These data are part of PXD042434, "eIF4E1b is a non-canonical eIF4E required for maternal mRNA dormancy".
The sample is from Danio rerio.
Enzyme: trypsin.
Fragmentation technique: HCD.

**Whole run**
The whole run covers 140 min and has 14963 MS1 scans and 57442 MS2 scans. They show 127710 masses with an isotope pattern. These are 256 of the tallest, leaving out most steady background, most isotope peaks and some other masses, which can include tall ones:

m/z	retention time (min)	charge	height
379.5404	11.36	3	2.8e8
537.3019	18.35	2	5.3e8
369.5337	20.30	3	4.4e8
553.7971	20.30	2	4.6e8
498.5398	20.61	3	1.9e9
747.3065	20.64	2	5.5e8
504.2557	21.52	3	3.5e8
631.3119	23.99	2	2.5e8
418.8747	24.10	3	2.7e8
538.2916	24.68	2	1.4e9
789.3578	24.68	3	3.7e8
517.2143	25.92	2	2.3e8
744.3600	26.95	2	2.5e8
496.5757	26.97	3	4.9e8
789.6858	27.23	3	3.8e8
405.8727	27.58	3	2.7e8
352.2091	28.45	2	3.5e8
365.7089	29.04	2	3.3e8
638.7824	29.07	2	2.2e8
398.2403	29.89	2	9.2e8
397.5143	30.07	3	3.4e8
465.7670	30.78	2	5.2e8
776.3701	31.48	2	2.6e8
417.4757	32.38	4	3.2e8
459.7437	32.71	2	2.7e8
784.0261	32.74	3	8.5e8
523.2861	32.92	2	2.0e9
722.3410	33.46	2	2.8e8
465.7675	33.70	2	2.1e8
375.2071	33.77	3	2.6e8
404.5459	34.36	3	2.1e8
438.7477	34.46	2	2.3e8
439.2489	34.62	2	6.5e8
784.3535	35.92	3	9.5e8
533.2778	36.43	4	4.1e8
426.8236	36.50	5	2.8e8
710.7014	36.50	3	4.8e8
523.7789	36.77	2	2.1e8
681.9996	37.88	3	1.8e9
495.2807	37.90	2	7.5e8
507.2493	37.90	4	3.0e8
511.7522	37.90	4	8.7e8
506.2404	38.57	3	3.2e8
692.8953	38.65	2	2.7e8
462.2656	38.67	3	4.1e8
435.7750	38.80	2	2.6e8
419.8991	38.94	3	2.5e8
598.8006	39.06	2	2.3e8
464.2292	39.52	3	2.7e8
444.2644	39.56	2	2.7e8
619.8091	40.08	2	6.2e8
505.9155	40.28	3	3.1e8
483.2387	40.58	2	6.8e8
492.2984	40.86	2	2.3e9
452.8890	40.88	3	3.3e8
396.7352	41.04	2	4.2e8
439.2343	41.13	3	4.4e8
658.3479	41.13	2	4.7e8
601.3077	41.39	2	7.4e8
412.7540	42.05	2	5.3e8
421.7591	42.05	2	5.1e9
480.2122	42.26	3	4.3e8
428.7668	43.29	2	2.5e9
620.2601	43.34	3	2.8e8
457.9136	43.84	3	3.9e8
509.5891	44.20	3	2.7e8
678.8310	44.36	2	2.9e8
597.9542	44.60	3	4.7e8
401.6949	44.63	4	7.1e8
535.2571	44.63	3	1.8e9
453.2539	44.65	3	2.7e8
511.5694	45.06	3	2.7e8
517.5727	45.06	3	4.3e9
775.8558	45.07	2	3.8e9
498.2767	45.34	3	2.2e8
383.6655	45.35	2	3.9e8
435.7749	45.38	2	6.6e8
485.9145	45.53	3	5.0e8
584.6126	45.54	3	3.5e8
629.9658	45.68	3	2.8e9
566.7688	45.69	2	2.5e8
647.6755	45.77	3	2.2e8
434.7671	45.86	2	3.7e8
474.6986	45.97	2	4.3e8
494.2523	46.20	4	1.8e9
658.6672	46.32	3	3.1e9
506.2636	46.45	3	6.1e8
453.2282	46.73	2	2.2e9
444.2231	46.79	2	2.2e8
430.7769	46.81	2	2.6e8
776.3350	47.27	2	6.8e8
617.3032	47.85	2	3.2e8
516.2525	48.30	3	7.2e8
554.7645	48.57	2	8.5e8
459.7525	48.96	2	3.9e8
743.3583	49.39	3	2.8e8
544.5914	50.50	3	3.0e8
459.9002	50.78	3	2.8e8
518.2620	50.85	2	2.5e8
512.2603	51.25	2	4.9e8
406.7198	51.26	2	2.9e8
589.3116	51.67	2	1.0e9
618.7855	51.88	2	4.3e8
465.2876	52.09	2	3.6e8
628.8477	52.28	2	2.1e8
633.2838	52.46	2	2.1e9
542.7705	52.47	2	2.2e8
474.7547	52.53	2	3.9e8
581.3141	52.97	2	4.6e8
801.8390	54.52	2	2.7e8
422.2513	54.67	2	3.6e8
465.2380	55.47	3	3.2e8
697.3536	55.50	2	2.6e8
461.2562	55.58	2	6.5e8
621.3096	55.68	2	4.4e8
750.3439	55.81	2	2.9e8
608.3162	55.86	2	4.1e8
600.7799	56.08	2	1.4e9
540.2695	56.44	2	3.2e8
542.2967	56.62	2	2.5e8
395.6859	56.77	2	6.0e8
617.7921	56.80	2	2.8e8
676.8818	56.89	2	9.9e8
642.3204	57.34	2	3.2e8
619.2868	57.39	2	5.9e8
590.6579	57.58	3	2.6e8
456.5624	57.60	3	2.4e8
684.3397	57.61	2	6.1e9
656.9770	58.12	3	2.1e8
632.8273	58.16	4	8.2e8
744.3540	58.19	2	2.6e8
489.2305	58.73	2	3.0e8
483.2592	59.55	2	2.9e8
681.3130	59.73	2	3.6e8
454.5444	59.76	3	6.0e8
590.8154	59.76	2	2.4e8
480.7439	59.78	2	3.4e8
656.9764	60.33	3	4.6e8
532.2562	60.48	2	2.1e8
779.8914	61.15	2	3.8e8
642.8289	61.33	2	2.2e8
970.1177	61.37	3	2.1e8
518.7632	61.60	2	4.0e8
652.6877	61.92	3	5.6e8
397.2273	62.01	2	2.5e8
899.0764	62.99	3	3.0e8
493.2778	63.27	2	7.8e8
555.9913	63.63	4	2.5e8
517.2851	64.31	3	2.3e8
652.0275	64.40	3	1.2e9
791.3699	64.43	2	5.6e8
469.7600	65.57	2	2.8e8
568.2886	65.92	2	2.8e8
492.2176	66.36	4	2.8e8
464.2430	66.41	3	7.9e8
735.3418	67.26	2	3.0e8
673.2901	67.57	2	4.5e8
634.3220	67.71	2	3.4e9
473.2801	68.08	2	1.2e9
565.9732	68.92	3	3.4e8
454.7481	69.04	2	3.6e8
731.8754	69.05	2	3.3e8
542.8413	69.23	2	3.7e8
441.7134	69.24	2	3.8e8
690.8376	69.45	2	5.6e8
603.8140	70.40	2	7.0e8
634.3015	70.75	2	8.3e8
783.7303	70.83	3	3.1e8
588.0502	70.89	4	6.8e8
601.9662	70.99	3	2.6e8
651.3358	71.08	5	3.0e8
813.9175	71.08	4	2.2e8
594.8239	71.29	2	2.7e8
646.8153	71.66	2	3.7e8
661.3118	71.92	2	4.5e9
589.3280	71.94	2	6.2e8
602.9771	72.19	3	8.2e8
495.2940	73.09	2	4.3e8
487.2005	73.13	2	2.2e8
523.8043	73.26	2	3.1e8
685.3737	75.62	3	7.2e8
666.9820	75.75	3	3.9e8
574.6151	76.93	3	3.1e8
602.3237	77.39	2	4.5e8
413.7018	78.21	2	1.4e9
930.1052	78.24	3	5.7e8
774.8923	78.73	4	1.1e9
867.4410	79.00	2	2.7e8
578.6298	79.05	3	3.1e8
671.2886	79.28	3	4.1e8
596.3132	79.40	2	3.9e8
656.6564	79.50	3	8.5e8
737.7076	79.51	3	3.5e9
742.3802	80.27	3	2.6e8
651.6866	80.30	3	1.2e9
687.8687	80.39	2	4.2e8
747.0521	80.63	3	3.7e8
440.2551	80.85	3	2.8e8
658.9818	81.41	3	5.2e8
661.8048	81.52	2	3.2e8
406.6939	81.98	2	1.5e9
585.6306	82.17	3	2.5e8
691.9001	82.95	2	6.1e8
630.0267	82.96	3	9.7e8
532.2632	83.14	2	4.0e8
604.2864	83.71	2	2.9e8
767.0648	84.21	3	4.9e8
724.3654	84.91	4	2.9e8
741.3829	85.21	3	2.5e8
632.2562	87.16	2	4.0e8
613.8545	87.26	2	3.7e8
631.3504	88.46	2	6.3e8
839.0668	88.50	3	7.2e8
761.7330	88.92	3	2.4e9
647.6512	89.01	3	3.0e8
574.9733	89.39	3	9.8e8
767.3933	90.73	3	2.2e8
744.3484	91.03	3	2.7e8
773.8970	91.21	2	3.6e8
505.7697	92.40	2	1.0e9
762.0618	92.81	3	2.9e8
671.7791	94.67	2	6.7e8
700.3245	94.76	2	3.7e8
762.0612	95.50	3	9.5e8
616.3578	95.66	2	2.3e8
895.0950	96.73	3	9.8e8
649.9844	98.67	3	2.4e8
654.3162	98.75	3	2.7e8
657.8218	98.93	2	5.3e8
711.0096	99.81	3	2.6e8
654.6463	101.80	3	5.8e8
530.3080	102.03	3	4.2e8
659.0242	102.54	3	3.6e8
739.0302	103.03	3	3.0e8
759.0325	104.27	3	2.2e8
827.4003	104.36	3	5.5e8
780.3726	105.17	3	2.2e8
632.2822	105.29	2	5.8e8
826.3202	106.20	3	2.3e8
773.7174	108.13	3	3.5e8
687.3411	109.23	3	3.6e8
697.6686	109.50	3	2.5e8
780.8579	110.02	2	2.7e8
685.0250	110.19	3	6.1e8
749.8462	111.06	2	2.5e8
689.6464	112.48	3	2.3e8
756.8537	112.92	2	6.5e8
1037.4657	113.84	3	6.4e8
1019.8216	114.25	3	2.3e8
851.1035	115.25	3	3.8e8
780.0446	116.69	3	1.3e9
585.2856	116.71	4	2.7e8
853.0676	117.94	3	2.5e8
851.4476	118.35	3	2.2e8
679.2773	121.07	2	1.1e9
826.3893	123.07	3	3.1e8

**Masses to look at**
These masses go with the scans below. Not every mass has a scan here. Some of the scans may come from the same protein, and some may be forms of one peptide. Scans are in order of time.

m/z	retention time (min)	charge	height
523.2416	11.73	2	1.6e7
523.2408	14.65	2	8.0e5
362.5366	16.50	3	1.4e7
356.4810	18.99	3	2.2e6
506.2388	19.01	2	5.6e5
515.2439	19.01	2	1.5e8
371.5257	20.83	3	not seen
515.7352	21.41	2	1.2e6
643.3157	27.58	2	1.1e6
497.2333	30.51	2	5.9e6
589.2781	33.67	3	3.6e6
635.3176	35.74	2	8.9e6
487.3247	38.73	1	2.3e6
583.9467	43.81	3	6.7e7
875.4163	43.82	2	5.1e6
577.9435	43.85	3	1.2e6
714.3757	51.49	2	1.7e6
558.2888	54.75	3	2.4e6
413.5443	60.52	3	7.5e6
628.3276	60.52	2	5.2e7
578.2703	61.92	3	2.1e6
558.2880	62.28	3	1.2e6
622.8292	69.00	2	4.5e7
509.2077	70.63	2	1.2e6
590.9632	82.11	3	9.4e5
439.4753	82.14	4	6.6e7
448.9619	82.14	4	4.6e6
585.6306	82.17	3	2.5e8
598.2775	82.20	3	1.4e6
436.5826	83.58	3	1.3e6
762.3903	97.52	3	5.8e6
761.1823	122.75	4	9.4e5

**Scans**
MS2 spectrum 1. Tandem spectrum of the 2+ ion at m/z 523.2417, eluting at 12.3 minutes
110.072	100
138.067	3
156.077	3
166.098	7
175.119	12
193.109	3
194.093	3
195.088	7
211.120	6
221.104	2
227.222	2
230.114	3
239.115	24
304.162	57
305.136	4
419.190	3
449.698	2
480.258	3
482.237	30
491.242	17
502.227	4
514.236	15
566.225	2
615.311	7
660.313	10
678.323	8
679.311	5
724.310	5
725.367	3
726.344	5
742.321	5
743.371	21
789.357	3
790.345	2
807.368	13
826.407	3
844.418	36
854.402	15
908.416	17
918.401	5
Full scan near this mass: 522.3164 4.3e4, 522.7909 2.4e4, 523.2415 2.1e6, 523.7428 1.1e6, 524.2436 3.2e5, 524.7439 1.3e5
Fragment ions:
175.119 y1 +R
304.162 y2 +E
419.190 y3 +D
566.225 y4 +M[Oxidation]
679.311 y5 +L
807.368 y6 +Q
908.416 y7 +T
239.115 b2 +HT
480.258 b4 +QL
742.321 b6 +M[Oxidation]D
502.227 y4-64
615.311 y5-64
743.371 y6-64
789.357 y6-18
790.345 y6-17
844.418 y7-64
221.104 b2-18
678.323 b6-64
724.310 b6-18
211.120 a2
491.242 precursor-64^2+
514.236 precursor-18^2+
230.114 internal-TQ
110.072 immonium H
Assignment: HTQLM[Oxidation]DER [0.99]
Source protein: Myosin-11a isoform X1 (myh11a, A0A8M9QFE6)

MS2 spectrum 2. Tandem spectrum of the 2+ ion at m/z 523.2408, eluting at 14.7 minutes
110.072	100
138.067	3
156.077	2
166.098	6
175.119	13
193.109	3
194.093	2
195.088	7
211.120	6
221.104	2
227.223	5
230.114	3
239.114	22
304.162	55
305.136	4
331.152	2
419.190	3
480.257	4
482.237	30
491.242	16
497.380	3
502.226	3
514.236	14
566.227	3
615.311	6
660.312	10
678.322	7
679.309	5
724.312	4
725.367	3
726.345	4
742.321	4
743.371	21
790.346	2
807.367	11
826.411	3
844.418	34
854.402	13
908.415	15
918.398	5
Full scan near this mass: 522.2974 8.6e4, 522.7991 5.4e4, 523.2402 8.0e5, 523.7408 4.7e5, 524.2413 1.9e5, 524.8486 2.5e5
Same precursor as scan 1, but 2 min later. Shared peaks include scan 1's b6, y1, y2, y3, y4, y5, y6 and y7.
Fragment ions:
175.119 y1 +R
304.162 y2 +E
419.190 y3 +D
566.227 y4 +M[Oxidation]
679.309 y5 +L
807.367 y6 +Q
908.415 y7 +T
239.114 b2 +HT
480.257 b4 +QL
742.321 b6 +M[Oxidation]D
502.226 y4-64
615.311 y5-64
331.152 y5-18^2+
743.371 y6-64
790.346 y6-17
844.418 y7-64
221.104 b2-18
678.322 b6-64
724.312 b6-18
211.120 a2
491.242 precursor-64^2+
514.236 precursor-18^2+
230.114 internal-TQ
110.072 immonium H
Assignment: HTQLM[Oxidation]DER [0.99]
Source protein: Myosin-11a isoform X1 (myh11a, A0A8M9QFE6)

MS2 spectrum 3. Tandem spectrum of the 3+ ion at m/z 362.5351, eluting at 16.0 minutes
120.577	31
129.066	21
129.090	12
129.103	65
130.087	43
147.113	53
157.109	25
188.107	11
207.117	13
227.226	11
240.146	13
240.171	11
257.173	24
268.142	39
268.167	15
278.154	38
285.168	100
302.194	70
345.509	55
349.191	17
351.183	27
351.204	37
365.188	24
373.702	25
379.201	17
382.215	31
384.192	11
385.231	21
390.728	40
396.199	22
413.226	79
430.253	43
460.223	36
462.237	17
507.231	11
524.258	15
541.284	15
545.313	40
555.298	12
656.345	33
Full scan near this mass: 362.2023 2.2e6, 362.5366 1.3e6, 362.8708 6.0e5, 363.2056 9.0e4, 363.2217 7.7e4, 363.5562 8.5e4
Fragment ions:
147.113 y1 +K
278.154 y2 +M
349.191 y3 +A
545.313 y5 +LT[Dehydrated]
285.168 b2 +RQ
413.226 b3 +Q
207.117 b3^2+
541.284 b4 +Q
129.103 y1-18
130.087 y1-17
656.345 y6-17
268.142 b2-17
396.199 b3-17
524.258 b4-17
257.173 a2
385.231 a3
268.167 internal-LT[Dehydrated]A
Assignment: RQQQLT[Dehydrated]AMK [0.90]
Source protein: Myosin-11a isoform X1 (myh11a, A0A8M9QFE6)

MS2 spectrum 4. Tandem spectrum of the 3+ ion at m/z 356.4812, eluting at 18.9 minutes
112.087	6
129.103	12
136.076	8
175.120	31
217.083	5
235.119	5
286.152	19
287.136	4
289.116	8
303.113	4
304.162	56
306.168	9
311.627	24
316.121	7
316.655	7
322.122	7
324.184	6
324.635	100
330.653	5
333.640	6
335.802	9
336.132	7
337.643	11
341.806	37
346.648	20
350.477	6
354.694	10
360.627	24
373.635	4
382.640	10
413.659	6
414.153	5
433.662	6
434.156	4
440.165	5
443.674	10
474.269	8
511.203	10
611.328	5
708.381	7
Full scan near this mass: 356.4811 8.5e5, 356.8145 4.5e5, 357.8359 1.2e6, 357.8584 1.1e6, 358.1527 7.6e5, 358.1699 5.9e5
Fragment ions: -
Assignment: unidentified

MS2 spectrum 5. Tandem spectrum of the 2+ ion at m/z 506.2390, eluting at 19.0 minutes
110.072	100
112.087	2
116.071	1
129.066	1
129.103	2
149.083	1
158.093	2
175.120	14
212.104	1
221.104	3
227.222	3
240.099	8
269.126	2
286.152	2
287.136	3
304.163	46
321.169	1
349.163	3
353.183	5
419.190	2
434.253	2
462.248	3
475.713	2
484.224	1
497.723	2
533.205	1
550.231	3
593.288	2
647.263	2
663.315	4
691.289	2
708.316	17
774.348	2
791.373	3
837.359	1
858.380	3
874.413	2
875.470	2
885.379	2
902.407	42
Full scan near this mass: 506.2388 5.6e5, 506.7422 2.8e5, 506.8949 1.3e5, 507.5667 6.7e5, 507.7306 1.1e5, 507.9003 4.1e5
Relative to scan 2, the neutral mass is about 34.00 Da lighter. Recurring here: scan 2's y1, y2 and y3. Shifted by that mass: that scan's b6 to 708.316, y7 to 874.413.
Fragment ions:
175.120 y1 +R
304.163 y2 +E
419.190 y3 +D
550.231 y4 +M
663.315 y5 +L
791.373 y6 +Q
874.413 y7 +T[Dehydrated]
221.104 b2 +HT[Dehydrated]
349.163 b3 +Q
462.248 b4 +L
593.288 b5 +M
708.316 b6 +D
837.359 b7 +E
158.093 y1-17
286.152 y2-18
287.136 y2-17
533.205 y4-17
774.348 y6-17
691.289 b6-17
321.169 a3
434.253 a4
497.723 precursor-17^2+
212.104 internal-T[Dehydrated]Q
110.072 immonium H
112.087 immonium R-17
Assignment: HT[Dehydrated]QLMDER [0.90]
Source protein: Myosin-11a isoform X1 (myh11a, A0A8M9QFE6)

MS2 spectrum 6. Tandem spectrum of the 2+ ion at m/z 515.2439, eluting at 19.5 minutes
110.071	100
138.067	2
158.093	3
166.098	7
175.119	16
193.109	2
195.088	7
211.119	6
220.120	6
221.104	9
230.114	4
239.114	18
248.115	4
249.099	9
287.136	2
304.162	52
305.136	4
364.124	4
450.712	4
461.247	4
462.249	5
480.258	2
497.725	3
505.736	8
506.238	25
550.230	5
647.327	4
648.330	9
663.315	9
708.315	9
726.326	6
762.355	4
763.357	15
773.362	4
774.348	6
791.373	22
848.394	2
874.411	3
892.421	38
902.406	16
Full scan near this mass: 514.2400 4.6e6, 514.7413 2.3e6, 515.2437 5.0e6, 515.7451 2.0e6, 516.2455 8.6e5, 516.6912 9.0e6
Relative to scan 2, the neutral mass is about 15.99 Da lighter. The peaks in common include that scan's b2, b4, y1 and y2. Moved by the same mass: that scan's b6 to 726.326, y4 to 550.230, y5 to 663.315, y6 to 791.373, y7 to 892.421.
Fragment ions:
175.119 y1 +R
304.162 y2 +E
550.230 y4 +MD
663.315 y5 +L
791.373 y6 +Q
892.421 y7 +T
239.114 b2 +HT
480.258 b4 +QL
726.326 b6 +MD
158.093 y1-17
287.136 y2-17
773.362 y6-18
774.348 y6-17
874.411 y7-18
221.104 b2-18
462.249 b4-18
708.315 b6-18
211.119 a2
506.238 precursor-18^2+
230.114 internal-TQ
110.071 immonium H
Assignment: HTQLMDER [0.99]
Source protein: Myosin-11a isoform X1 (myh11a, A0A8M9QFE6)

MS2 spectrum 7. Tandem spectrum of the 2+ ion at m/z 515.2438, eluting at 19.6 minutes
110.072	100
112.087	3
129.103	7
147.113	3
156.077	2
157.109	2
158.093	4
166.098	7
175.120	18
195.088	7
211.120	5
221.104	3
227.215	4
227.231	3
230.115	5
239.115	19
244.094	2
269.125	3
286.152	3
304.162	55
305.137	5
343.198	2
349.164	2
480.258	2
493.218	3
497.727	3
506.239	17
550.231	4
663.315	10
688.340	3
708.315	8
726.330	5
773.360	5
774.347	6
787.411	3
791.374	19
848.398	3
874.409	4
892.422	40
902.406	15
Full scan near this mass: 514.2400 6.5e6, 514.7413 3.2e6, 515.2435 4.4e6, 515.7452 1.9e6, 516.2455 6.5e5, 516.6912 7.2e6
The same precursor as scan 6 and at about the same time. The peaks in common include scan 6's b4, b6, y1, y2, y4, y5, y6 and y7.
Fragment ions:
175.120 y1 +R
304.162 y2 +E
550.231 y4 +MD
663.315 y5 +L
791.374 y6 +Q
892.422 y7 +T
239.115 b2 +HT
480.258 b4 +QL
726.330 b6 +MD
157.109 y1-18
158.093 y1-17
286.152 y2-18
773.360 y6-18
774.347 y6-17
874.409 y7-18
221.104 b2-18
349.164 b3-18
708.315 b6-18
211.120 a2
506.239 precursor-18^2+
230.115 internal-TQ
343.198 internal-TQL
110.072 immonium H
112.087 immonium R-17
Assignment: HTQLMDER [0.99]
Source protein: Myosin-11a isoform X1 (myh11a, A0A8M9QFE6)

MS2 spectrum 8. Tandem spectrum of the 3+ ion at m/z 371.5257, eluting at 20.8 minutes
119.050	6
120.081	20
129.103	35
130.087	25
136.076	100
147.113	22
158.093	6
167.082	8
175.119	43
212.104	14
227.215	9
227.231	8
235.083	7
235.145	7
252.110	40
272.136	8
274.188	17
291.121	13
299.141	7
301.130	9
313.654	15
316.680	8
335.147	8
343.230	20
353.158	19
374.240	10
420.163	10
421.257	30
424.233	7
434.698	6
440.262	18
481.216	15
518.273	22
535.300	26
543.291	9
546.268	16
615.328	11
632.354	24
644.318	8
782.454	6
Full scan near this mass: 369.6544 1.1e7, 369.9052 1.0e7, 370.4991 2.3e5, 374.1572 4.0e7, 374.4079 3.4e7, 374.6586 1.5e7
Fragment ions:
175.119 y1 +R
274.188 y2 +V
421.257 y3 +F
535.300 y4 +N
632.354 y5 +P
316.680 y5^2+
252.110 b2 +HN
353.158 b3 +T
481.216 b4 +Q
158.093 y1-17
518.273 y4-17
615.328 y5-17
235.083 b2-17
335.147 b3-18
212.104 internal-PN
120.081 immonium F
Assignment: HNTQPNFVR [0.99]
Source protein: Myosin-11a isoform X1 (myh11a, A0A8M9QFE6)

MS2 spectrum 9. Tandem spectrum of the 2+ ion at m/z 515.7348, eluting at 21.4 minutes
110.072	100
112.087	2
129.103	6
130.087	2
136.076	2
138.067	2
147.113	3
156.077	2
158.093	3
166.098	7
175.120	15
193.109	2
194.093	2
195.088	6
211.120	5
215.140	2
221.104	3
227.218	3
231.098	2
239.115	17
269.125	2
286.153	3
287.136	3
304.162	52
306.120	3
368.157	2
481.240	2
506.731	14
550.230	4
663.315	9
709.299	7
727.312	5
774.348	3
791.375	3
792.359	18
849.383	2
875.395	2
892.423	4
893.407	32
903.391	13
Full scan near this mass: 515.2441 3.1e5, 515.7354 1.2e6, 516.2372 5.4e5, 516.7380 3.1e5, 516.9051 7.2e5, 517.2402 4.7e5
Relative to scan 6, the neutral mass is about 0.98 Da heavier. The peaks in common include scan 6's b2, y1, y2, y4 and y5. Moved by the same mass: scan 6's b4 to 481.240, b6 to 727.312, y6 to 792.359, y7 to 893.407.
Fragment ions:
175.120 y1 +R
304.162 y2 +E
550.230 y4 +MD
663.315 y5 +L
792.359 y6 +Q[Deamidated]
893.407 y7 +T
239.115 b2 +HT
368.157 b3 +Q[Deamidated]
481.240 b4 +L
727.312 b6 +MD
158.093 y1-17
286.153 y2-18
287.136 y2-17
774.348 y6-18
875.395 y7-18
221.104 b2-18
709.299 b6-18
211.120 a2
506.731 precursor-18^2+
231.098 internal-TQ[Deamidated]
110.072 immonium H
112.087 immonium R-17
Assignment: HTQ[Deamidated]LMDER [0.99]
Source protein: Myosin-11a isoform X1 (myh11a, A0A8M9QFE6)

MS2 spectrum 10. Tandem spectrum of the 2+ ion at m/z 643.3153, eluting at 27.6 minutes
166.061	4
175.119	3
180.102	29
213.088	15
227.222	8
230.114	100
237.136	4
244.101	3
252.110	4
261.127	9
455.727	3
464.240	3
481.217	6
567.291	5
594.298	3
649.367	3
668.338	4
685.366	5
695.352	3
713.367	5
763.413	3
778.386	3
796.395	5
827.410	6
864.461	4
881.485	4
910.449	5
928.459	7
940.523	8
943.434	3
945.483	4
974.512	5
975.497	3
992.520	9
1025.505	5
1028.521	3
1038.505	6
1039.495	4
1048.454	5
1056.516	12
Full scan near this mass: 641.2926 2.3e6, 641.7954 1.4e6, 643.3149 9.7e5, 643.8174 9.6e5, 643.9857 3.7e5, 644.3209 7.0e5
Fragment ions:
230.114 y2 +PN
1025.505 y9
261.127 b2 +LM[Oxidation]
713.367 b6
827.410 b7 +N
928.459 b8 +T
1056.516 b9 +Q
213.088 y2-17
649.367 b6-64
695.352 b6-18
763.413 b7-64
864.461 b8-64
910.449 b8-18
455.727 b8-18^2+
992.520 b9-64
1038.505 b9-18
1039.495 b9-17
1028.521 a9
252.110 internal-HN
481.217 internal-HNTQ
Assignment: LM[Oxidation]TTLHNTQPN [0.99]
Source protein: Myosin-11a isoform X1 (myh11a, A0A8M9QFE6)

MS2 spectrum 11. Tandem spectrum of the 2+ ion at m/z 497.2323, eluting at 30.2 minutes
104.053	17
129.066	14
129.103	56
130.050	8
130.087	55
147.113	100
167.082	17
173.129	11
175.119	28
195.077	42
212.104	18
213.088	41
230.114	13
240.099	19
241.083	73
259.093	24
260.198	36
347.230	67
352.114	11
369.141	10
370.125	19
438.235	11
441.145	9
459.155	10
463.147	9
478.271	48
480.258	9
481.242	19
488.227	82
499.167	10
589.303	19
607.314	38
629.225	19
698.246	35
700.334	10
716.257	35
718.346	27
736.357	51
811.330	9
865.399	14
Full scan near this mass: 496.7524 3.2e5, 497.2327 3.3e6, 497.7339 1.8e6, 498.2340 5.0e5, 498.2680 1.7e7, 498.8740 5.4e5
Fragment ions:
147.113 y1 +K
260.198 y2 +L
347.230 y3 +S
478.271 y4 +M
607.314 y5 +E
736.357 y6 +E
865.399 y7 +E
129.103 y1-18
130.087 y1-17
589.303 y5-18
718.346 y6-18
240.099 b2-18
241.083 b2-17
369.141 b3-18
370.125 b3-17
499.167 b4-17
629.225 b5-18
716.257 b6-18
230.114 a2
488.227 precursor-18^2+
259.093 internal-EE
104.053 immonium M
Assignment: QEEEMSLK [0.99]
Source protein: Myosin-11a isoform X1 (myh11a, A0A8M9QFE6)

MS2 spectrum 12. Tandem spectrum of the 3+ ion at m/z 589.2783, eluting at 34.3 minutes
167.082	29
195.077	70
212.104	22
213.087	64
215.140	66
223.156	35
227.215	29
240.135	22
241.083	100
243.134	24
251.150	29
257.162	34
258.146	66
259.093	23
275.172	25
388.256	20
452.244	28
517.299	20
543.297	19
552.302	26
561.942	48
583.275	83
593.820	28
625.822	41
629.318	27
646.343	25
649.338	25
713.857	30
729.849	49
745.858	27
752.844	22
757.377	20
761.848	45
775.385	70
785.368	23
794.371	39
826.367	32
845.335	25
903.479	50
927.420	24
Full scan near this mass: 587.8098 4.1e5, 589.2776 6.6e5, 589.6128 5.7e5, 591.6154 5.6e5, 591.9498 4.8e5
Fragment ions:
275.172 y2 +QK
388.256 y3 +L
517.299 y4 +E
646.343 y5 +E
775.385 y6 +E
903.479 y7 +K
452.244 y7^2+
552.302 y9^2+ +SL
625.822 y10^2+ +M[Oxidation]
257.162 y2-18
258.146 y2-17
629.318 y5-17
757.377 y6-18
543.297 y9-18^2+
593.820 y10-64^2+
745.858 y12-18^2+
241.083 b2-17
845.335 b7-18
583.275 precursor-18^3+
215.140 internal-EL-28
243.134 internal-EL
259.093 internal-EE
Assignment: QEEEM[Oxidation]SLKEEELQK [0.99]
Source protein: Myosin-11a isoform X1 (myh11a, A0A8M9QFE6)

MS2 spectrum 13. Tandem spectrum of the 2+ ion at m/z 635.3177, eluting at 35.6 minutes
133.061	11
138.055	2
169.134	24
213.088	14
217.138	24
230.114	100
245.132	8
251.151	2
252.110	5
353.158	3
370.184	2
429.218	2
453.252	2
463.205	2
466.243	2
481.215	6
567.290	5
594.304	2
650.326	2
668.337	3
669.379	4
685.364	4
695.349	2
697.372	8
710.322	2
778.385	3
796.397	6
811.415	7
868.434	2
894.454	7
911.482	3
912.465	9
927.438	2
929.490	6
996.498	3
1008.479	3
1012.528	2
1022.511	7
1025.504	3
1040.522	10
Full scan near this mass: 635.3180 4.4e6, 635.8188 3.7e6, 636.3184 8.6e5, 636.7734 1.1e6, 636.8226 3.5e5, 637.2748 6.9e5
Compared with scan 10, this peptide measures about 16.00 Da lighter. The peaks in common include that scan's y2 and y9. Shifted by that mass: scan 10's b2 to 245.132, b6 to 697.372, b7 to 811.415, b8 to 912.465, b9 to 1040.522.
Fragment ions:
133.061 y1 +N
230.114 y2 +P
710.322 y6
1025.504 y9 +TTL
245.132 b2 +LM
697.372 b6
811.415 b7 +N
912.465 b8 +T
1040.522 b9 +Q
213.088 y2-17
1008.479 y9-17
429.218 b4-18
894.454 b8-18
1022.511 b9-18
217.138 a2
669.379 a6
1012.528 a9
251.151 internal-LH
252.110 internal-HN
353.158 internal-HNT
466.243 internal-TLHN
481.215 internal-HNTQ
Assignment: LMTTLHNTQPN [0.99]
Source protein: Myosin-11a isoform X1 (myh11a, A0A8M9QFE6)

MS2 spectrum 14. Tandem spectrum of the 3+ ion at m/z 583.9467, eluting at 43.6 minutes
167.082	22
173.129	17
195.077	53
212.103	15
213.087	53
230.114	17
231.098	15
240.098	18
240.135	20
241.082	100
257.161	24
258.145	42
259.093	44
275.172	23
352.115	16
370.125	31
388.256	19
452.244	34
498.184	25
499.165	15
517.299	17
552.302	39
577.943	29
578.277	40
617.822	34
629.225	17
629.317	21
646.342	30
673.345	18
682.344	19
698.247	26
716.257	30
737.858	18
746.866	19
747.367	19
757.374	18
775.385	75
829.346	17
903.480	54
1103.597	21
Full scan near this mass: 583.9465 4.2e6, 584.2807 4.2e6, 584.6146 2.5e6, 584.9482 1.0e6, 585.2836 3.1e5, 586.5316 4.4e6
Compared with scan 12, the neutral mass is about 15.99 Da lighter. The peaks in common include that scan's y2, y3, y4, y5, y6, y7, y7^2+ and y9^2+. Shifted by that mass, divided by the ion's charge: scan 12's y10^2+ to 617.822.
Fragment ions:
275.172 y2 +QK
388.256 y3 +L
517.299 y4 +E
646.342 y5 +E
775.385 y6 +E
903.480 y7 +K
452.244 y7^2+
1103.597 y9 +SL
552.302 y9^2+
617.822 y10^2+ +M
682.344 y11^2+ +E
746.866 y12^2+ +E
257.161 y2-18
258.145 y2-17
629.317 y5-17
757.374 y6-18
673.345 y11-18^2+
737.858 y12-18^2+
240.098 b2-18
241.082 b2-17
370.125 b3-17
498.184 b4-18
499.165 b4-17
629.225 b5-18
716.257 b6-18
829.346 b7-18
230.114 a2
577.943 precursor-18^3+
578.277 precursor-17^3+
231.098 internal-EE-28
259.093 internal-EE
747.367 y12^2+ iso1
Assignment: QEEEMSLKEEELQK [0.99]
Source protein: Myosin-11a isoform X1 (myh11a, A0A8M9QFE6)

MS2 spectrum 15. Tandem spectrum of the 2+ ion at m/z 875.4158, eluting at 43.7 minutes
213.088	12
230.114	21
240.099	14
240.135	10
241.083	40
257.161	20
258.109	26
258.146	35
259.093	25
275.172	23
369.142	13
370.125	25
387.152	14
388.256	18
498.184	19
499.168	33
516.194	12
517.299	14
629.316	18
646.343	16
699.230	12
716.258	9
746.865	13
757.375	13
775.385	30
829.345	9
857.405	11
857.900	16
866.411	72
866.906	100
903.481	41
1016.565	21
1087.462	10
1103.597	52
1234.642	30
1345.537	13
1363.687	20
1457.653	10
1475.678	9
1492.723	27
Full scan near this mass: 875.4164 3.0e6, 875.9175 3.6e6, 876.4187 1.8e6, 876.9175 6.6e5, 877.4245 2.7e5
The same neutral mass as scan 14, at another charge and at about the same time. The peaks in common include scan 14's y2, y3, y4, y5, y6, y7, y9 and y12^2+.
Fragment ions:
275.172 y2 +QK
388.256 y3 +L
517.299 y4 +E
646.343 y5 +E
775.385 y6 +E
903.481 y7 +K
1016.565 y8 +L
1103.597 y9 +S
1234.642 y10 +M
1363.687 y11 +E
1492.723 y12 +E
746.865 y12^2+
258.109 b2 +QE
387.152 b3 +E
516.194 b4 +E
257.161 y2-18
258.146 y2-17
629.316 y5-17
757.375 y6-18
240.099 b2-18
241.083 b2-17
369.142 b3-18
370.125 b3-17
498.184 b4-18
499.168 b4-17
716.258 b6-18
829.345 b7-18
1087.462 b9-17
1457.653 b12-18
230.114 a2
866.411 precursor-18^2+
866.906 precursor-17^2+
259.093 internal-EE
Assignment: QEEEMSLKEEELQK [0.99]
Source protein: Myosin-11a isoform X1 (myh11a, A0A8M9QFE6)

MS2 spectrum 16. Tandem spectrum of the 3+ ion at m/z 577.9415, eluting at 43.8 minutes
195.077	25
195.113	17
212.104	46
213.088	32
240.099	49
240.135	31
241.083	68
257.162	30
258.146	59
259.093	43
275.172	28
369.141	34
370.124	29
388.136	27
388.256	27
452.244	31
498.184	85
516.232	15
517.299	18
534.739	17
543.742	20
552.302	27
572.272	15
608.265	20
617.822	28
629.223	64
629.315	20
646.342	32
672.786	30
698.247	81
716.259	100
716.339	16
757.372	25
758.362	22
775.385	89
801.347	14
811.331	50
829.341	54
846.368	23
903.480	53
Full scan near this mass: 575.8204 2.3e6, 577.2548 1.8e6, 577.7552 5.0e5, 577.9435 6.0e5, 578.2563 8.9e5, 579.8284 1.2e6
Relative to scan 15, this peptide measures about 18.01 Da lighter. Shared peaks include scan 15's y2, y3, y4, y5, y6 and y7. Moved by the same mass: that scan's b4 to 498.184.
Fragment ions:
275.172 y2 +QK
388.256 y3 +L
517.299 y4 +E
646.342 y5 +E
775.385 y6 +E
903.480 y7 +K
452.244 y7^2+
552.302 y9^2+ +SL
617.822 y10^2+ +M
498.184 b4
629.223 b5 +M
716.259 b6 +S
829.341 b7 +L
543.742 b9^2+ +KE
608.265 b10^2+ +E
672.786 b11^2+ +E
257.162 y2-18
258.146 y2-17
629.315 y5-17
757.372 y6-18
758.362 y6-17
240.099 b2-18
241.083 b2-17
369.141 b3-18
370.124 b3-17
698.247 b6-18
811.331 b7-18
534.739 b9-18^2+
801.347 a7
572.272 precursor-17^3+
259.093 internal-EE
388.136 internal-EEE
516.232 internal-KEEE
Assignment: QEEE[Dehydrated]MSLKEEELQK [0.75]; alternatively QEE[Dehydrated]EMSLKEEELQK [0.10]
Source protein: Myosin-11a isoform X1 (myh11a, A0A8M9QFE6)

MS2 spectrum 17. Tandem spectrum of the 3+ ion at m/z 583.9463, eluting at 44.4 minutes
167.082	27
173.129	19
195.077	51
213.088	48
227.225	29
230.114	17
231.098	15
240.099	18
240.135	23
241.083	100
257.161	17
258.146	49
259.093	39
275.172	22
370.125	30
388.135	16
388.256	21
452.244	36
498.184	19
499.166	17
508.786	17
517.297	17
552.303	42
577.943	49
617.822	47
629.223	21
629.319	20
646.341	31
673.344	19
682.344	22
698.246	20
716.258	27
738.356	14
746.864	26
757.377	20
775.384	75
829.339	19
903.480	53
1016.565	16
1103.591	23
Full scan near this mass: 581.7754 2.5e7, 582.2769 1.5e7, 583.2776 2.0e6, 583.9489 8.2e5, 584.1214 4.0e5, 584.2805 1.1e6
The same neutral mass as scan 15, in a different charge state. The peaks in common include scan 15's y3, y4, y5, y6, y7, y8, y9 and y12^2+.
Fragment ions:
275.172 y2 +QK
388.256 y3 +L
517.297 y4 +E
646.341 y5 +E
775.384 y6 +E
903.480 y7 +K
452.244 y7^2+
1016.565 y8 +L
508.786 y8^2+
1103.591 y9 +S
552.303 y9^2+
617.822 y10^2+ +M
682.344 y11^2+ +E
746.864 y12^2+ +E
257.161 y2-18
258.146 y2-17
629.319 y5-17
757.377 y6-18
673.344 y11-18^2+
738.356 y12-17^2+
240.099 b2-18
241.083 b2-17
370.125 b3-17
498.184 b4-18
499.166 b4-17
629.223 b5-18
716.258 b6-18
829.339 b7-18
230.114 a2
577.943 precursor-18^3+
231.098 internal-EE-28
259.093 internal-EE
388.135 internal-EEE
Assignment: QEEEMSLKEEELQK [0.99]
Source protein: Myosin-11a isoform X1 (myh11a, A0A8M9QFE6)

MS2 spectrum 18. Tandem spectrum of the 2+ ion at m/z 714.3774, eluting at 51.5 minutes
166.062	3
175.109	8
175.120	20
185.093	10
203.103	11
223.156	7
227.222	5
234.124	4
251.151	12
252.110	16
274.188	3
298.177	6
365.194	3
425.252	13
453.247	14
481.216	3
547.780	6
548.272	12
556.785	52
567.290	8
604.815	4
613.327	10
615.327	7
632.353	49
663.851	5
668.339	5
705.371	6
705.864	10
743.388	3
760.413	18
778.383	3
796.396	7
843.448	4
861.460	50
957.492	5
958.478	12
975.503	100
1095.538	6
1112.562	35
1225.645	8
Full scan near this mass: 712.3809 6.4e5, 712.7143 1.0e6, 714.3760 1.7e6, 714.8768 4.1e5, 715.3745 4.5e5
Relative to scan 8, the neutral mass is about 315.18 Da heavier. Shared peaks include scan 8's y1, y2 and y5. Moved by the same mass: scan 8's b2 to 567.290 (b5 here), b3 to 668.339 (b6 here), b4 to 796.396 (b7 here).
Fragment ions:
175.120 y1 +R
274.188 y2 +V
632.353 y5 +PNF
760.413 y6 +Q
861.460 y7 +T
975.503 y8 +N
1112.562 y9 +H
556.785 y9^2+
1225.645 y10 +L
613.327 y10^2+
663.851 y11^2+ +T
203.103 b2 +TT
453.247 b4 +LH
567.290 b5 +N
668.339 b6 +T
796.396 b7 +Q
615.327 y5-17
743.388 y6-17
843.448 y7-18
957.492 y8-18
958.478 y8-17
1095.538 y9-17
547.780 y9-18^2+
548.272 y9-17^2+
604.815 y10-17^2+
185.093 b2-18
298.177 b3-18
778.383 b7-18
175.109 a2
425.252 a4
705.371 precursor-18^2+
705.864 precursor-17^2+
223.156 internal-LH-28
251.151 internal-LH
252.110 internal-HN
365.194 internal-LHN
481.216 internal-HNTQ
Assignment: TTLHNTQPNFVR [0.99]
Source protein: Myosin-11a isoform X1 (myh11a, A0A8M9QFE6)

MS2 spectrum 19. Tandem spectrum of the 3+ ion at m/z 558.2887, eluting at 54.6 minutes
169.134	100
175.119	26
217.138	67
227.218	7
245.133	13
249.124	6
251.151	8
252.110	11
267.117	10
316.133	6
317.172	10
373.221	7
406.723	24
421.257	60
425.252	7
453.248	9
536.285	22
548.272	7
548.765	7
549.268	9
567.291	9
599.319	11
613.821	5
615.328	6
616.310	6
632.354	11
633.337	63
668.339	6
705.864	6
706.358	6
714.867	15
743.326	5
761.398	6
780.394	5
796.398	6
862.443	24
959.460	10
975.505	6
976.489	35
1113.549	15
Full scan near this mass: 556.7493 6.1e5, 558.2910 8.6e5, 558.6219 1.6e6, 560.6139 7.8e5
Against scan 13, this peptide measures about 403.22 Da heavier. The peaks in common include scan 13's b2. Shifted by that mass: that scan's y1 to 536.285 (y4 here), y2 to 633.337 (y5 here), y6 to 1113.549 (y9 here).
Fragment ions:
175.119 y1 +R
421.257 y3 +FV
536.285 y4 +N[Deamidated]
633.337 y5 +P
317.172 y5^2+
761.398 y6 +Q
862.443 y7 +T
976.489 y8 +N
1113.549 y9 +H
613.821 y10^2+ +L
714.867 y12^2+ +TT
780.394 y13^2+ +M
245.133 b2 +LM
616.310 y5-17
959.460 y8-17
548.272 y9-18^2+
548.765 y9-17^2+
705.864 y12-18^2+
706.358 y12-17^2+
217.138 a2
251.151 internal-LH
252.110 internal-HN
453.248 internal-TTLH
Assignment: LMTTLHNTQPN[Deamidated]FVR [0.99]
Source protein: Myosin-11a isoform X1 (myh11a, A0A8M9QFE6)

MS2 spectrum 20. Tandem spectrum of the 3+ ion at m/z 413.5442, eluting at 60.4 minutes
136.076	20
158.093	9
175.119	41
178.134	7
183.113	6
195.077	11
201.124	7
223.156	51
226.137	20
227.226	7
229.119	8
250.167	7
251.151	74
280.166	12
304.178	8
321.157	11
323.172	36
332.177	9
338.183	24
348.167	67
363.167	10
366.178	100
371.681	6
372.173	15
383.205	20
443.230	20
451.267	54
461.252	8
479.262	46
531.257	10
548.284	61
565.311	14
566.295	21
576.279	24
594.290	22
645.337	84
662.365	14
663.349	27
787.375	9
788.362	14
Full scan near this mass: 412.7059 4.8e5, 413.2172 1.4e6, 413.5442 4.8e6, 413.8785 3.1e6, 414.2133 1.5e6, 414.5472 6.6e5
Fragment ions:
175.119 y1 +R
338.183 y2 +Y
451.267 y3 +L
226.137 y3^2+
548.284 y4 +N[Ammonia-loss]
645.337 y5 +P
323.172 y5^2+
251.151 b2 +HL
366.178 b3 +D
479.262 b4 +L
594.290 b5 +D
788.362 b7 +PN[Ammonia-loss]
158.093 y1-17
321.157 y2-17
531.257 y4-17
371.681 y6-18^2+
372.173 y6-17^2+
348.167 b3-18
461.252 b4-18
576.279 b5-18
223.156 a2
566.295 a5
195.077 internal-PN[Ammonia-loss]
201.124 internal-LD-28
229.119 internal-LD
136.076 immonium Y
Assignment: HLDLDPN[Ammonia-loss]LYR [0.35]; alternatively HLDIDPN[Ammonia-loss]LYR [0.35]
Source protein: Myosin-11a isoform X1 (myh11a, A0A8M9QFE6), if the peptide is right

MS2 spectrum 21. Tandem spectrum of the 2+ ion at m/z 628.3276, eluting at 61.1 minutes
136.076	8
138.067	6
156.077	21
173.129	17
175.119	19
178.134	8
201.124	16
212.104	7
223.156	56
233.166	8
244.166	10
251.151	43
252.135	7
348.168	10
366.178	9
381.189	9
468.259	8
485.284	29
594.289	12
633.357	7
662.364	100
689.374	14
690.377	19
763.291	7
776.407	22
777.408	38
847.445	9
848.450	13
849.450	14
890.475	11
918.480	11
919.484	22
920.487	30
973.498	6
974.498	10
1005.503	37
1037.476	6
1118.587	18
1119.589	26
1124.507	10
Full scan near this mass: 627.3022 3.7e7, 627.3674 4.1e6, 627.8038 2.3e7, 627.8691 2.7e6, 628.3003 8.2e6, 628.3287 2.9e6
Fragment ions:
175.119 y1 +R
662.364 y5
890.475 y7 +LD
1005.503 y8 +D
1118.587 y9 +L
251.151 b2 +HL
366.178 b3 +D
594.289 b5 +LD
348.168 b3-18
223.156 a2
212.104 internal-PN
136.076 immonium Y
Assignment: HLDLDPNLYR [0.50]; alternatively HLDIDPNLYR [0.50]
Source protein: Myosin-11a isoform X1 (myh11a, A0A8M9QFE6)

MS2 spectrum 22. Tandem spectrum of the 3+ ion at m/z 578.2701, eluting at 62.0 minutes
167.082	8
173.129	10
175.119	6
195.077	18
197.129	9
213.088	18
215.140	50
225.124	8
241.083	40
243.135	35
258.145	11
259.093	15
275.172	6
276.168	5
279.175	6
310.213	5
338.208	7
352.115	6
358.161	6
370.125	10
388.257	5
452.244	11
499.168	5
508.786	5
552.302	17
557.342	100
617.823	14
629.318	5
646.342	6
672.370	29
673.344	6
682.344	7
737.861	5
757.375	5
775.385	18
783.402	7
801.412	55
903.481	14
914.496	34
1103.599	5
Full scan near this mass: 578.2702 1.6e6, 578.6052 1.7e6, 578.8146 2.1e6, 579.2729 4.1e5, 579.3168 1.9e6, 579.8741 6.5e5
Compared with scan 15, this peptide measures about 17.03 Da lighter. Recurring here: scan 15's y2, y3, y5, y6, y7 and y9. Shifted by that mass: scan 15's b2 to 241.083, b3 to 370.125, b4 to 499.168.
Fragment ions:
275.172 y2 +QK
388.257 y3 +L
646.342 y5 +EE
775.385 y6 +E
903.481 y7 +K
452.244 y7^2+
508.786 y8^2+ +L
1103.599 y9 +S
552.302 y9^2+
617.823 y10^2+ +M
682.344 y11^2+ +E
241.083 b2 +[Gln->pyro-Glu]-QE
370.125 b3 +E
499.168 b4 +E
258.145 y2-17
629.318 y5-17
757.375 y6-18
673.344 y11-18^2+
737.861 y12-18^2+
352.115 b3-18
213.088 a2
Assignment: [Gln->pyro-Glu]-QEEEMSLKEEELQK [0.99]
Source protein: Myosin-11a isoform X1 (myh11a, A0A8M9QFE6)
Apparently also in the isolation window: ELIEDPALTR/2 at m/z 578.81, with y1 175.119, b2 243.135, y2 276.168, y5 557.342, y6 672.370, y7 801.412, y8 914.496

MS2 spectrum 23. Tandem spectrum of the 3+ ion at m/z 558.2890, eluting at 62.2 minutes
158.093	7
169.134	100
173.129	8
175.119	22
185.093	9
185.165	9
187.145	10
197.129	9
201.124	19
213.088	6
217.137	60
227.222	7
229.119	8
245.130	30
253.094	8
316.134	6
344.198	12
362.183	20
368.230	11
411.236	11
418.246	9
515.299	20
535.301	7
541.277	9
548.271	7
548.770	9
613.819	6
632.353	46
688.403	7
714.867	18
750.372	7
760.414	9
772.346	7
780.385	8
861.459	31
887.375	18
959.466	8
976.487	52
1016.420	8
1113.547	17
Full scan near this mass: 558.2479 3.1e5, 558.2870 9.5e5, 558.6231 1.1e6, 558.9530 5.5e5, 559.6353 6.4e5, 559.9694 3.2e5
Same precursor as scan 19, but 8 min later. A modification may sit on another residue here, which would move the fragments between the two sites. The peaks in common include that scan's b2, y1, y8, y9, y10^2+, y12^2+ and y13^2+.
Fragment ions:
175.119 y1 +R
535.301 y4 +NFV
632.353 y5 +P
760.414 y6 +Q
861.459 y7 +T
976.487 y8 +N[Deamidated]
1113.547 y9 +H
613.819 y10^2+ +L
714.867 y12^2+ +TT
780.385 y13^2+ +M
245.130 b2 +LM
158.093 y1-17
959.466 y8-17
548.271 y9-18^2+
217.137 a2
253.094 internal-HN[Deamidated]
548.770 y9-18^2+ iso1
Assignment: LMTTLHN[Deamidated]TQPNFVR [0.99]
Source protein: Myosin-11a isoform X1 (myh11a, A0A8M9QFE6)

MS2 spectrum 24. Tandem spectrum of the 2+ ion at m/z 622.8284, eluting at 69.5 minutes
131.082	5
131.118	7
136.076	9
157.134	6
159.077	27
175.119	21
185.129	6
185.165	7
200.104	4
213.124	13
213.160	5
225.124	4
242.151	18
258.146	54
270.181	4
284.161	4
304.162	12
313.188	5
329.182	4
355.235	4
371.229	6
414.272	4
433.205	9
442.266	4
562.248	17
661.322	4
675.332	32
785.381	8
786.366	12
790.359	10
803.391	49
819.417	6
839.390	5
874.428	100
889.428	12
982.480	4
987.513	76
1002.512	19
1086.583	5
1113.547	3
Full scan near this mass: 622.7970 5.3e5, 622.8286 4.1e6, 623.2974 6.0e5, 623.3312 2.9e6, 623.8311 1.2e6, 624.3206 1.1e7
Fragment ions:
175.119 y1 +R
304.162 y2 +E
433.205 y3 +E
562.248 y4 +E
675.332 y5 +L
803.391 y6 +Q
874.428 y7 +A
987.513 y8 +L
1086.583 y9 +V
159.077 b2 +TG
258.146 b3 +V
371.229 b4 +L
442.266 b5 +A
785.381 y6-18
786.366 y6-17
131.082 a2
414.272 a5
157.134 internal-LA-28
185.129 internal-LA
185.165 internal-VL-28
200.104 internal-AQ
213.160 internal-VL
242.151 internal-QL
270.181 internal-GVL
313.188 internal-LAQ
Assignment: TGVLAQLEEER [0.99]
Source protein: Myosin-11a isoform X1 (myh11a, A0A8M9QFE6)

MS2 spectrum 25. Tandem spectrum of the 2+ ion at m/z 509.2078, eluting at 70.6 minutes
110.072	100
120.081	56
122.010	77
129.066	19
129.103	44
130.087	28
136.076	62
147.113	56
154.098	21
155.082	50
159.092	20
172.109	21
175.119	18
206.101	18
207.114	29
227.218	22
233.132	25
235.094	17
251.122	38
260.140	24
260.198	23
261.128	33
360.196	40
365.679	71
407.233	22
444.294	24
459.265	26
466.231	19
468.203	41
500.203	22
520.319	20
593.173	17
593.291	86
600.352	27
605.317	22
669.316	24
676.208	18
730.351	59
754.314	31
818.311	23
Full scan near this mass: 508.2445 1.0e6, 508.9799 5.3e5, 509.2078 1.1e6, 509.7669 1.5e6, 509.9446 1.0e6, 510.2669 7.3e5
Fragment ions:
147.113 y1 +K
260.198 y2 +I
407.233 y3 +M[+15.9949]
520.319 y4 +L
669.316 y5 +C[+45.9877]
818.311 y6 +C[+45.9877]
129.103 y1-18
130.087 y1-17
605.317 y5-64
754.314 y6-64
593.173 b5-18
172.109 a2
500.203 precursor-18^2+
Assignment: QAC[+45.9877]C[+45.9877]LM[+15.9949]IK [0.90]
Source protein: Myosin-11a isoform X1 (myh11a, A0A8M9QFE6)

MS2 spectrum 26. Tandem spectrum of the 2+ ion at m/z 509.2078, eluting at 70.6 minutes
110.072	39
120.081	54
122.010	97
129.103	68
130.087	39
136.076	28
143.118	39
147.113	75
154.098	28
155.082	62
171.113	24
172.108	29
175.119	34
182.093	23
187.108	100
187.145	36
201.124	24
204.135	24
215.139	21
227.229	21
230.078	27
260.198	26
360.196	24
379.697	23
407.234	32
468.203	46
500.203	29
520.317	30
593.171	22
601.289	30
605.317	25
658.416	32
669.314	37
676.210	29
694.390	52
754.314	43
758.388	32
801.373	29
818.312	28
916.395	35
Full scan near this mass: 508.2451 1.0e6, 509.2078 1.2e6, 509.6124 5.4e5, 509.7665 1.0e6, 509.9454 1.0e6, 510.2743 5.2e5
The same precursor as scan 25 and at about the same time. Recurring here: scan 25's y1, y2, y3, y4, y5 and y6.
Fragment ions:
147.113 y1 +K
260.198 y2 +I
407.234 y3 +M[+15.9949]
520.317 y4 +L
669.314 y5 +C[+45.9877]
818.312 y6 +C[+45.9877]
129.103 y1-18
130.087 y1-17
605.317 y5-64
754.314 y6-64
182.093 b2-18
593.171 b5-18
172.108 a2
500.203 precursor-18^2+
Assignment: QAC[+45.9877]C[+45.9877]LM[+15.9949]IK [0.90]
Source protein: Myosin-11a isoform X1 (myh11a, A0A8M9QFE6)

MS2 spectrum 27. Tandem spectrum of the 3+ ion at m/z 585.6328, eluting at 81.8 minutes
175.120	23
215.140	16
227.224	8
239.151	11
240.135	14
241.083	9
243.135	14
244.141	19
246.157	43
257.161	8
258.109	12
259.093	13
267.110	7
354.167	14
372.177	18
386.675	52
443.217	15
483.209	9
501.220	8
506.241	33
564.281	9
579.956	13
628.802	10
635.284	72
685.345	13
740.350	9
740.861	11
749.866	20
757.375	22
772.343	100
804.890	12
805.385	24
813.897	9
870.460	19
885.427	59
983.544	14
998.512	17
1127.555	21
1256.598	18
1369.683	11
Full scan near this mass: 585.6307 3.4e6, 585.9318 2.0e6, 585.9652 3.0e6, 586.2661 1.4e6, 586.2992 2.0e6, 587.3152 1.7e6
Fragment ions:
175.120 y1 +R
246.157 y2 +A
506.241 y4 +ME
635.284 y5 +E
772.343 y6 +H
386.675 y6^2+
885.427 y7 +L
443.217 y7^2+
998.512 y8 +I
1127.555 y9 +E
564.281 y9^2+
1256.598 y10 +E
628.802 y10^2+
1369.683 y11 +L
685.345 y11^2+
749.866 y12^2+ +E
813.897 y13^2+ +Q
257.161 b2 +KQ
757.375 b6
870.460 b7 +I
983.544 b8 +L
740.861 y12-18^2+
804.890 y13-18^2+
805.385 y13-17^2+
239.151 b2-18
240.135 b2-17
740.350 b6-17
579.956 precursor-17^3+
215.140 internal-EL-28
241.083 internal-EE-18
243.135 internal-EL
258.109 internal-QE
259.093 internal-EE
267.110 internal-HE
354.167 internal-ELE-18
372.177 internal-ELE
501.220 internal-ELEE
Assignment: KQELEEILHEMEAR [0.99]
Source protein: Myosin-11a isoform X1 (myh11a, A0A8M9QFE6)

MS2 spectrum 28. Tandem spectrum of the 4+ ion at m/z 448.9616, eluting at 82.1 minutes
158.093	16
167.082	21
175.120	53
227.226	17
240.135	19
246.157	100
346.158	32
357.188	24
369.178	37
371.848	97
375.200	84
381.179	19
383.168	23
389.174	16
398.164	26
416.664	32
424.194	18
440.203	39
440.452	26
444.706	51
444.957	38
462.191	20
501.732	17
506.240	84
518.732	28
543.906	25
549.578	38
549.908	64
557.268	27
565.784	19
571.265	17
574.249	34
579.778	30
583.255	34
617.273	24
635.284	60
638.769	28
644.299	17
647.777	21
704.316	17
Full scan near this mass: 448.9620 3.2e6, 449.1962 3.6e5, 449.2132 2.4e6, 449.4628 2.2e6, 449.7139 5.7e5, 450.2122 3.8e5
Fragment ions: -
Assignment: no confident match

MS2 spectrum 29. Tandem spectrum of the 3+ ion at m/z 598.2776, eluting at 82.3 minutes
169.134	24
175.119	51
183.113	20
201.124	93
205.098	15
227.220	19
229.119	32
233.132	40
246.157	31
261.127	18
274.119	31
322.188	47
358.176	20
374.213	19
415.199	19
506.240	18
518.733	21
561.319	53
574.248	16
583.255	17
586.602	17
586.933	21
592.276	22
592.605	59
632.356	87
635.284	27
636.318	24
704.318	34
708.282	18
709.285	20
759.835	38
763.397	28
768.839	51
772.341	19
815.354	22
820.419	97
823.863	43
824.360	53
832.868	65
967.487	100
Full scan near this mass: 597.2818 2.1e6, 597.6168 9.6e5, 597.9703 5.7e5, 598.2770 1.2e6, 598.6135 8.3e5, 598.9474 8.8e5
Relative to scan 27, this peptide measures about 37.93 Da heavier. Shared peaks include that scan's y1, y2, y4, y5 and y6. Moved by the same mass, divided by the ion's charge: that scan's y9^2+ to 583.255, y11^2+ to 704.318, y12^2+ to 768.839, y13^2+ to 832.868.
Fragment ions:
175.119 y1 +R
246.157 y2 +A
506.240 y4 +ME
635.284 y5 +E
772.341 y6 +H
583.255 y9^2+ +E[Cation:Ca]IL
704.318 y11^2+ +LE
768.839 y12^2+ +E
832.868 y13^2+ +Q
358.176 y3-17
574.248 y9-18^2+
759.835 y12-18^2+
823.863 y13-18^2+
824.360 y13-17^2+
592.276 precursor-18^3+
592.605 precursor-17^3+
Assignment: KQELEEILHEMEAR, carrying a calcium ion in place of two protons (+37.947 Da) at an undetermined site [0.90]
Source protein: Myosin-11a isoform X1 (myh11a, A0A8M9QFE6)

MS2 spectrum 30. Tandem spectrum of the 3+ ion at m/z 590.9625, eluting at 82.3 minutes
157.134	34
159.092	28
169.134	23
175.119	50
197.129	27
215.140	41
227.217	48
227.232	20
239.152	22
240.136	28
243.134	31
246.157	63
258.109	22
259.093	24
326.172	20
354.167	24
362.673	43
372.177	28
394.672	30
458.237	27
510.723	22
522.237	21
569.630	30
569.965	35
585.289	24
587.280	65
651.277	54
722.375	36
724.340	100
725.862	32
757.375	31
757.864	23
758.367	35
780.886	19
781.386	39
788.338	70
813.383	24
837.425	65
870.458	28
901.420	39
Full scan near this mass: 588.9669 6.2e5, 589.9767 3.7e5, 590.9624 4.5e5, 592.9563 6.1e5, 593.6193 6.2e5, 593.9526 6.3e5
Against scan 27, the neutral mass is about 15.99 Da heavier. The peaks in common include scan 27's b6, b7, y1 and y2. Shifted by that mass, divided by the ion's charge: that scan's y4 to 522.237, y5 to 651.277, y6 to 788.338, y6^2+ to 394.672, y7 to 901.420.
Fragment ions:
175.119 y1 +R
246.157 y2 +A
522.237 y4 +M[Oxidation]E
651.277 y5 +E
788.338 y6 +H
394.672 y6^2+
901.420 y7 +L
757.864 y12^2+
757.375 b6
870.458 b7 +I
458.237 y4-64
587.280 y5-64
724.340 y6-64
362.673 y6-64^2+
837.425 y7-64
725.862 y12-64^2+
813.383 y13-17^2+
239.152 b2-18
240.136 b2-17
569.630 precursor-64^3+
585.289 precursor-17^3+
354.167 internal-ELE-18
372.177 internal-ELE
569.965 precursor-64^3+ iso1
758.367 y12^2+ iso1
Assignment: KQELEEILHEM[Oxidation]EAR [0.99]
Source protein: Myosin-11a isoform X1 (myh11a, A0A8M9QFE6)

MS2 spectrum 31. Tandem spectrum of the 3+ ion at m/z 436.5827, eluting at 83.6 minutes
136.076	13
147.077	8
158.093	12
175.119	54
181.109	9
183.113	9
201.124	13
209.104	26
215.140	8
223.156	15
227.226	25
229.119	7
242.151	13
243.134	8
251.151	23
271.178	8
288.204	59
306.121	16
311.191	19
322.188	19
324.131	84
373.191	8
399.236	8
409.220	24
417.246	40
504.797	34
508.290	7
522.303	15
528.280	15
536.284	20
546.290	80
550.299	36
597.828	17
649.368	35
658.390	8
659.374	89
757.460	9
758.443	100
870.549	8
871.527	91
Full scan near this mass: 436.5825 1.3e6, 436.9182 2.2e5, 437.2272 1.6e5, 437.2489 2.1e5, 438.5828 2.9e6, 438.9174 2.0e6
Fragment ions:
175.119 y1 +R
288.204 y2 +L
417.246 y3 +Q[Deamidated]
546.290 y4 +E
659.374 y5 +L
758.443 y6 +V
871.527 y7 +L
504.797 y8^2+ +H
597.828 y10^2+ +DA
229.119 b2 +LD
550.299 b5 +AHL
649.368 b6 +V
158.093 y1-17
271.178 y2-17
399.236 y3-18
528.280 y4-18
201.124 a2
522.303 a5
181.109 internal-AH-28
209.104 internal-AH
215.140 internal-LE-28
223.156 internal-HL-28
243.134 internal-LE
251.151 internal-HL
322.188 internal-AHL
324.131 internal-DAH
Assignment: LDAHLVLEQ[Deamidated]LR [0.99]
Source protein: Myosin-11a isoform X1 (myh11a, A0A8M9QFE6)

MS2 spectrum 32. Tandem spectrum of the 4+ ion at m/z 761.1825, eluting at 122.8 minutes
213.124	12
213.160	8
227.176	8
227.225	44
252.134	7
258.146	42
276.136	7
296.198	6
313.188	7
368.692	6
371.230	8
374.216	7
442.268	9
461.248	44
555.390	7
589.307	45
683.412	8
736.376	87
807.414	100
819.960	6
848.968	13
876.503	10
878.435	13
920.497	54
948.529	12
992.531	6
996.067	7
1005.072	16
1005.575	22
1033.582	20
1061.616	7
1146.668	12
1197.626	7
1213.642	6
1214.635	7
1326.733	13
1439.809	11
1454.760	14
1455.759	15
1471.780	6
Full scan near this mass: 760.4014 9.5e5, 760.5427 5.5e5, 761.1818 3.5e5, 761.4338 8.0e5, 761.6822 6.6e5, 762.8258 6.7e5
Compared with scan 24, this peptide measures about 1797.06 Da heavier. Recurring here: scan 24's b3, b4 and b5.
Fragment ions:
374.216 y3 +QAR
461.248 y4 +S
589.307 y5 +Q
736.376 y6 +F
368.692 y6^2+
807.414 y7 +A
920.497 y8 +I
1033.582 y9 +I
1146.668 y10 +I
258.146 b3 +TGV
371.230 b4 +L
442.268 b5 +A
683.412 b7 +QL
1454.760 b13
948.529 b17^2+
1005.072 b18^2+ +I
1061.616 b19^2+ +I
996.067 b18-18^2+
213.160 internal-VL
227.176 internal-II
276.136 internal-FQ
313.188 internal-LAQ
1005.575 b18^2+ iso1
1455.759 b13 iso1
Assignment: TGVLAQLEEERDLKITVIIIAFQSQAR [0.99]
Source protein: Myosin-11a isoform X1 (myh11a, A0A8M9QFE6)

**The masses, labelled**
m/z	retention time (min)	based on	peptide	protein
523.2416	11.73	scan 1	HTQLM[Oxidation]DER	myh11a
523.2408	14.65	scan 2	HTQLM[Oxidation]DER	myh11a
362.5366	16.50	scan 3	RQQQLT[Dehydrated]AMK	myh11a
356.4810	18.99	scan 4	unassigned	-
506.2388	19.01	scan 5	HT[Dehydrated]QLMDER	myh11a
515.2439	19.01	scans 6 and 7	HTQLMDER	myh11a
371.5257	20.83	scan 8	HNTQPNFVR	myh11a
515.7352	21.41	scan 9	HTQ[Deamidated]LMDER	myh11a
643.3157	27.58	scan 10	LM[Oxidation]TTLHNTQPN	myh11a
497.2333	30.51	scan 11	QEEEMSLK	myh11a
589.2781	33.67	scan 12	QEEEM[Oxidation]SLKEEELQK	myh11a
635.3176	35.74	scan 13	LMTTLHNTQPN	myh11a
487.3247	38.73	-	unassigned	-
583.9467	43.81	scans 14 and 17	QEEEMSLKEEELQK	myh11a
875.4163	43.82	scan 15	QEEEMSLKEEELQK	myh11a
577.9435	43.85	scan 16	QEEE[Dehydrated]MSLKEEELQK (site uncertain)	myh11a
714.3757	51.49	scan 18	TTLHNTQPNFVR	myh11a
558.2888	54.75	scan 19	LMTTLHNTQPN[Deamidated]FVR	myh11a
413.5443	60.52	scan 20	HLDLDPN[Ammonia-loss]LYR (only a guess)	myh11a, if the peptide is right
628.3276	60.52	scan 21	HLDLDPNLYR (I or L uncertain)	myh11a
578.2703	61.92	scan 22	[Gln->pyro-Glu]-QEEEMSLKEEELQK	myh11a
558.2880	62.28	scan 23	LMTTLHN[Deamidated]TQPNFVR	myh11a
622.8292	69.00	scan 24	TGVLAQLEEER	myh11a
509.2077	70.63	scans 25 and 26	QAC[+45.9877]C[+45.9877]LM[+15.9949]IK	myh11a
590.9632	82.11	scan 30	KQELEEILHEM[Oxidation]EAR	myh11a
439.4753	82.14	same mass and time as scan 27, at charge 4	KQELEEILHEMEAR	myh11a
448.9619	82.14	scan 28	unassigned	-
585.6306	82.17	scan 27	KQELEEILHEMEAR	myh11a
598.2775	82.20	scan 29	KQELEEILHEMEAR, carrying a calcium ion in place of two protons (+37.947 Da) at an undetermined site	myh11a
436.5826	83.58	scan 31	LDAHLVLEQ[Deamidated]LR	myh11a
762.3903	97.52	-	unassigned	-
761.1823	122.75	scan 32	TGVLAQLEEERDLKITVIIIAFQSQAR	myh11a

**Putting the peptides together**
- Scans 1, 2, 3, 5, 6, 7, 8, 9, 10, 11, 12, 13, 14, 15, 16, 17, 18, 19, 21, 22, 23, 24, 25, 26, 27, 29, 30, 31 and 32: 14 peptides of Myosin-11a isoform X1 (myh11a, A0A8M9QFE6). These scans cover residues 671-684, 697-707, 752-769, 779-805, 816-824, 857-870, 889-896 and 924-937 of its 1983 residues. Scan 20 may belong here too.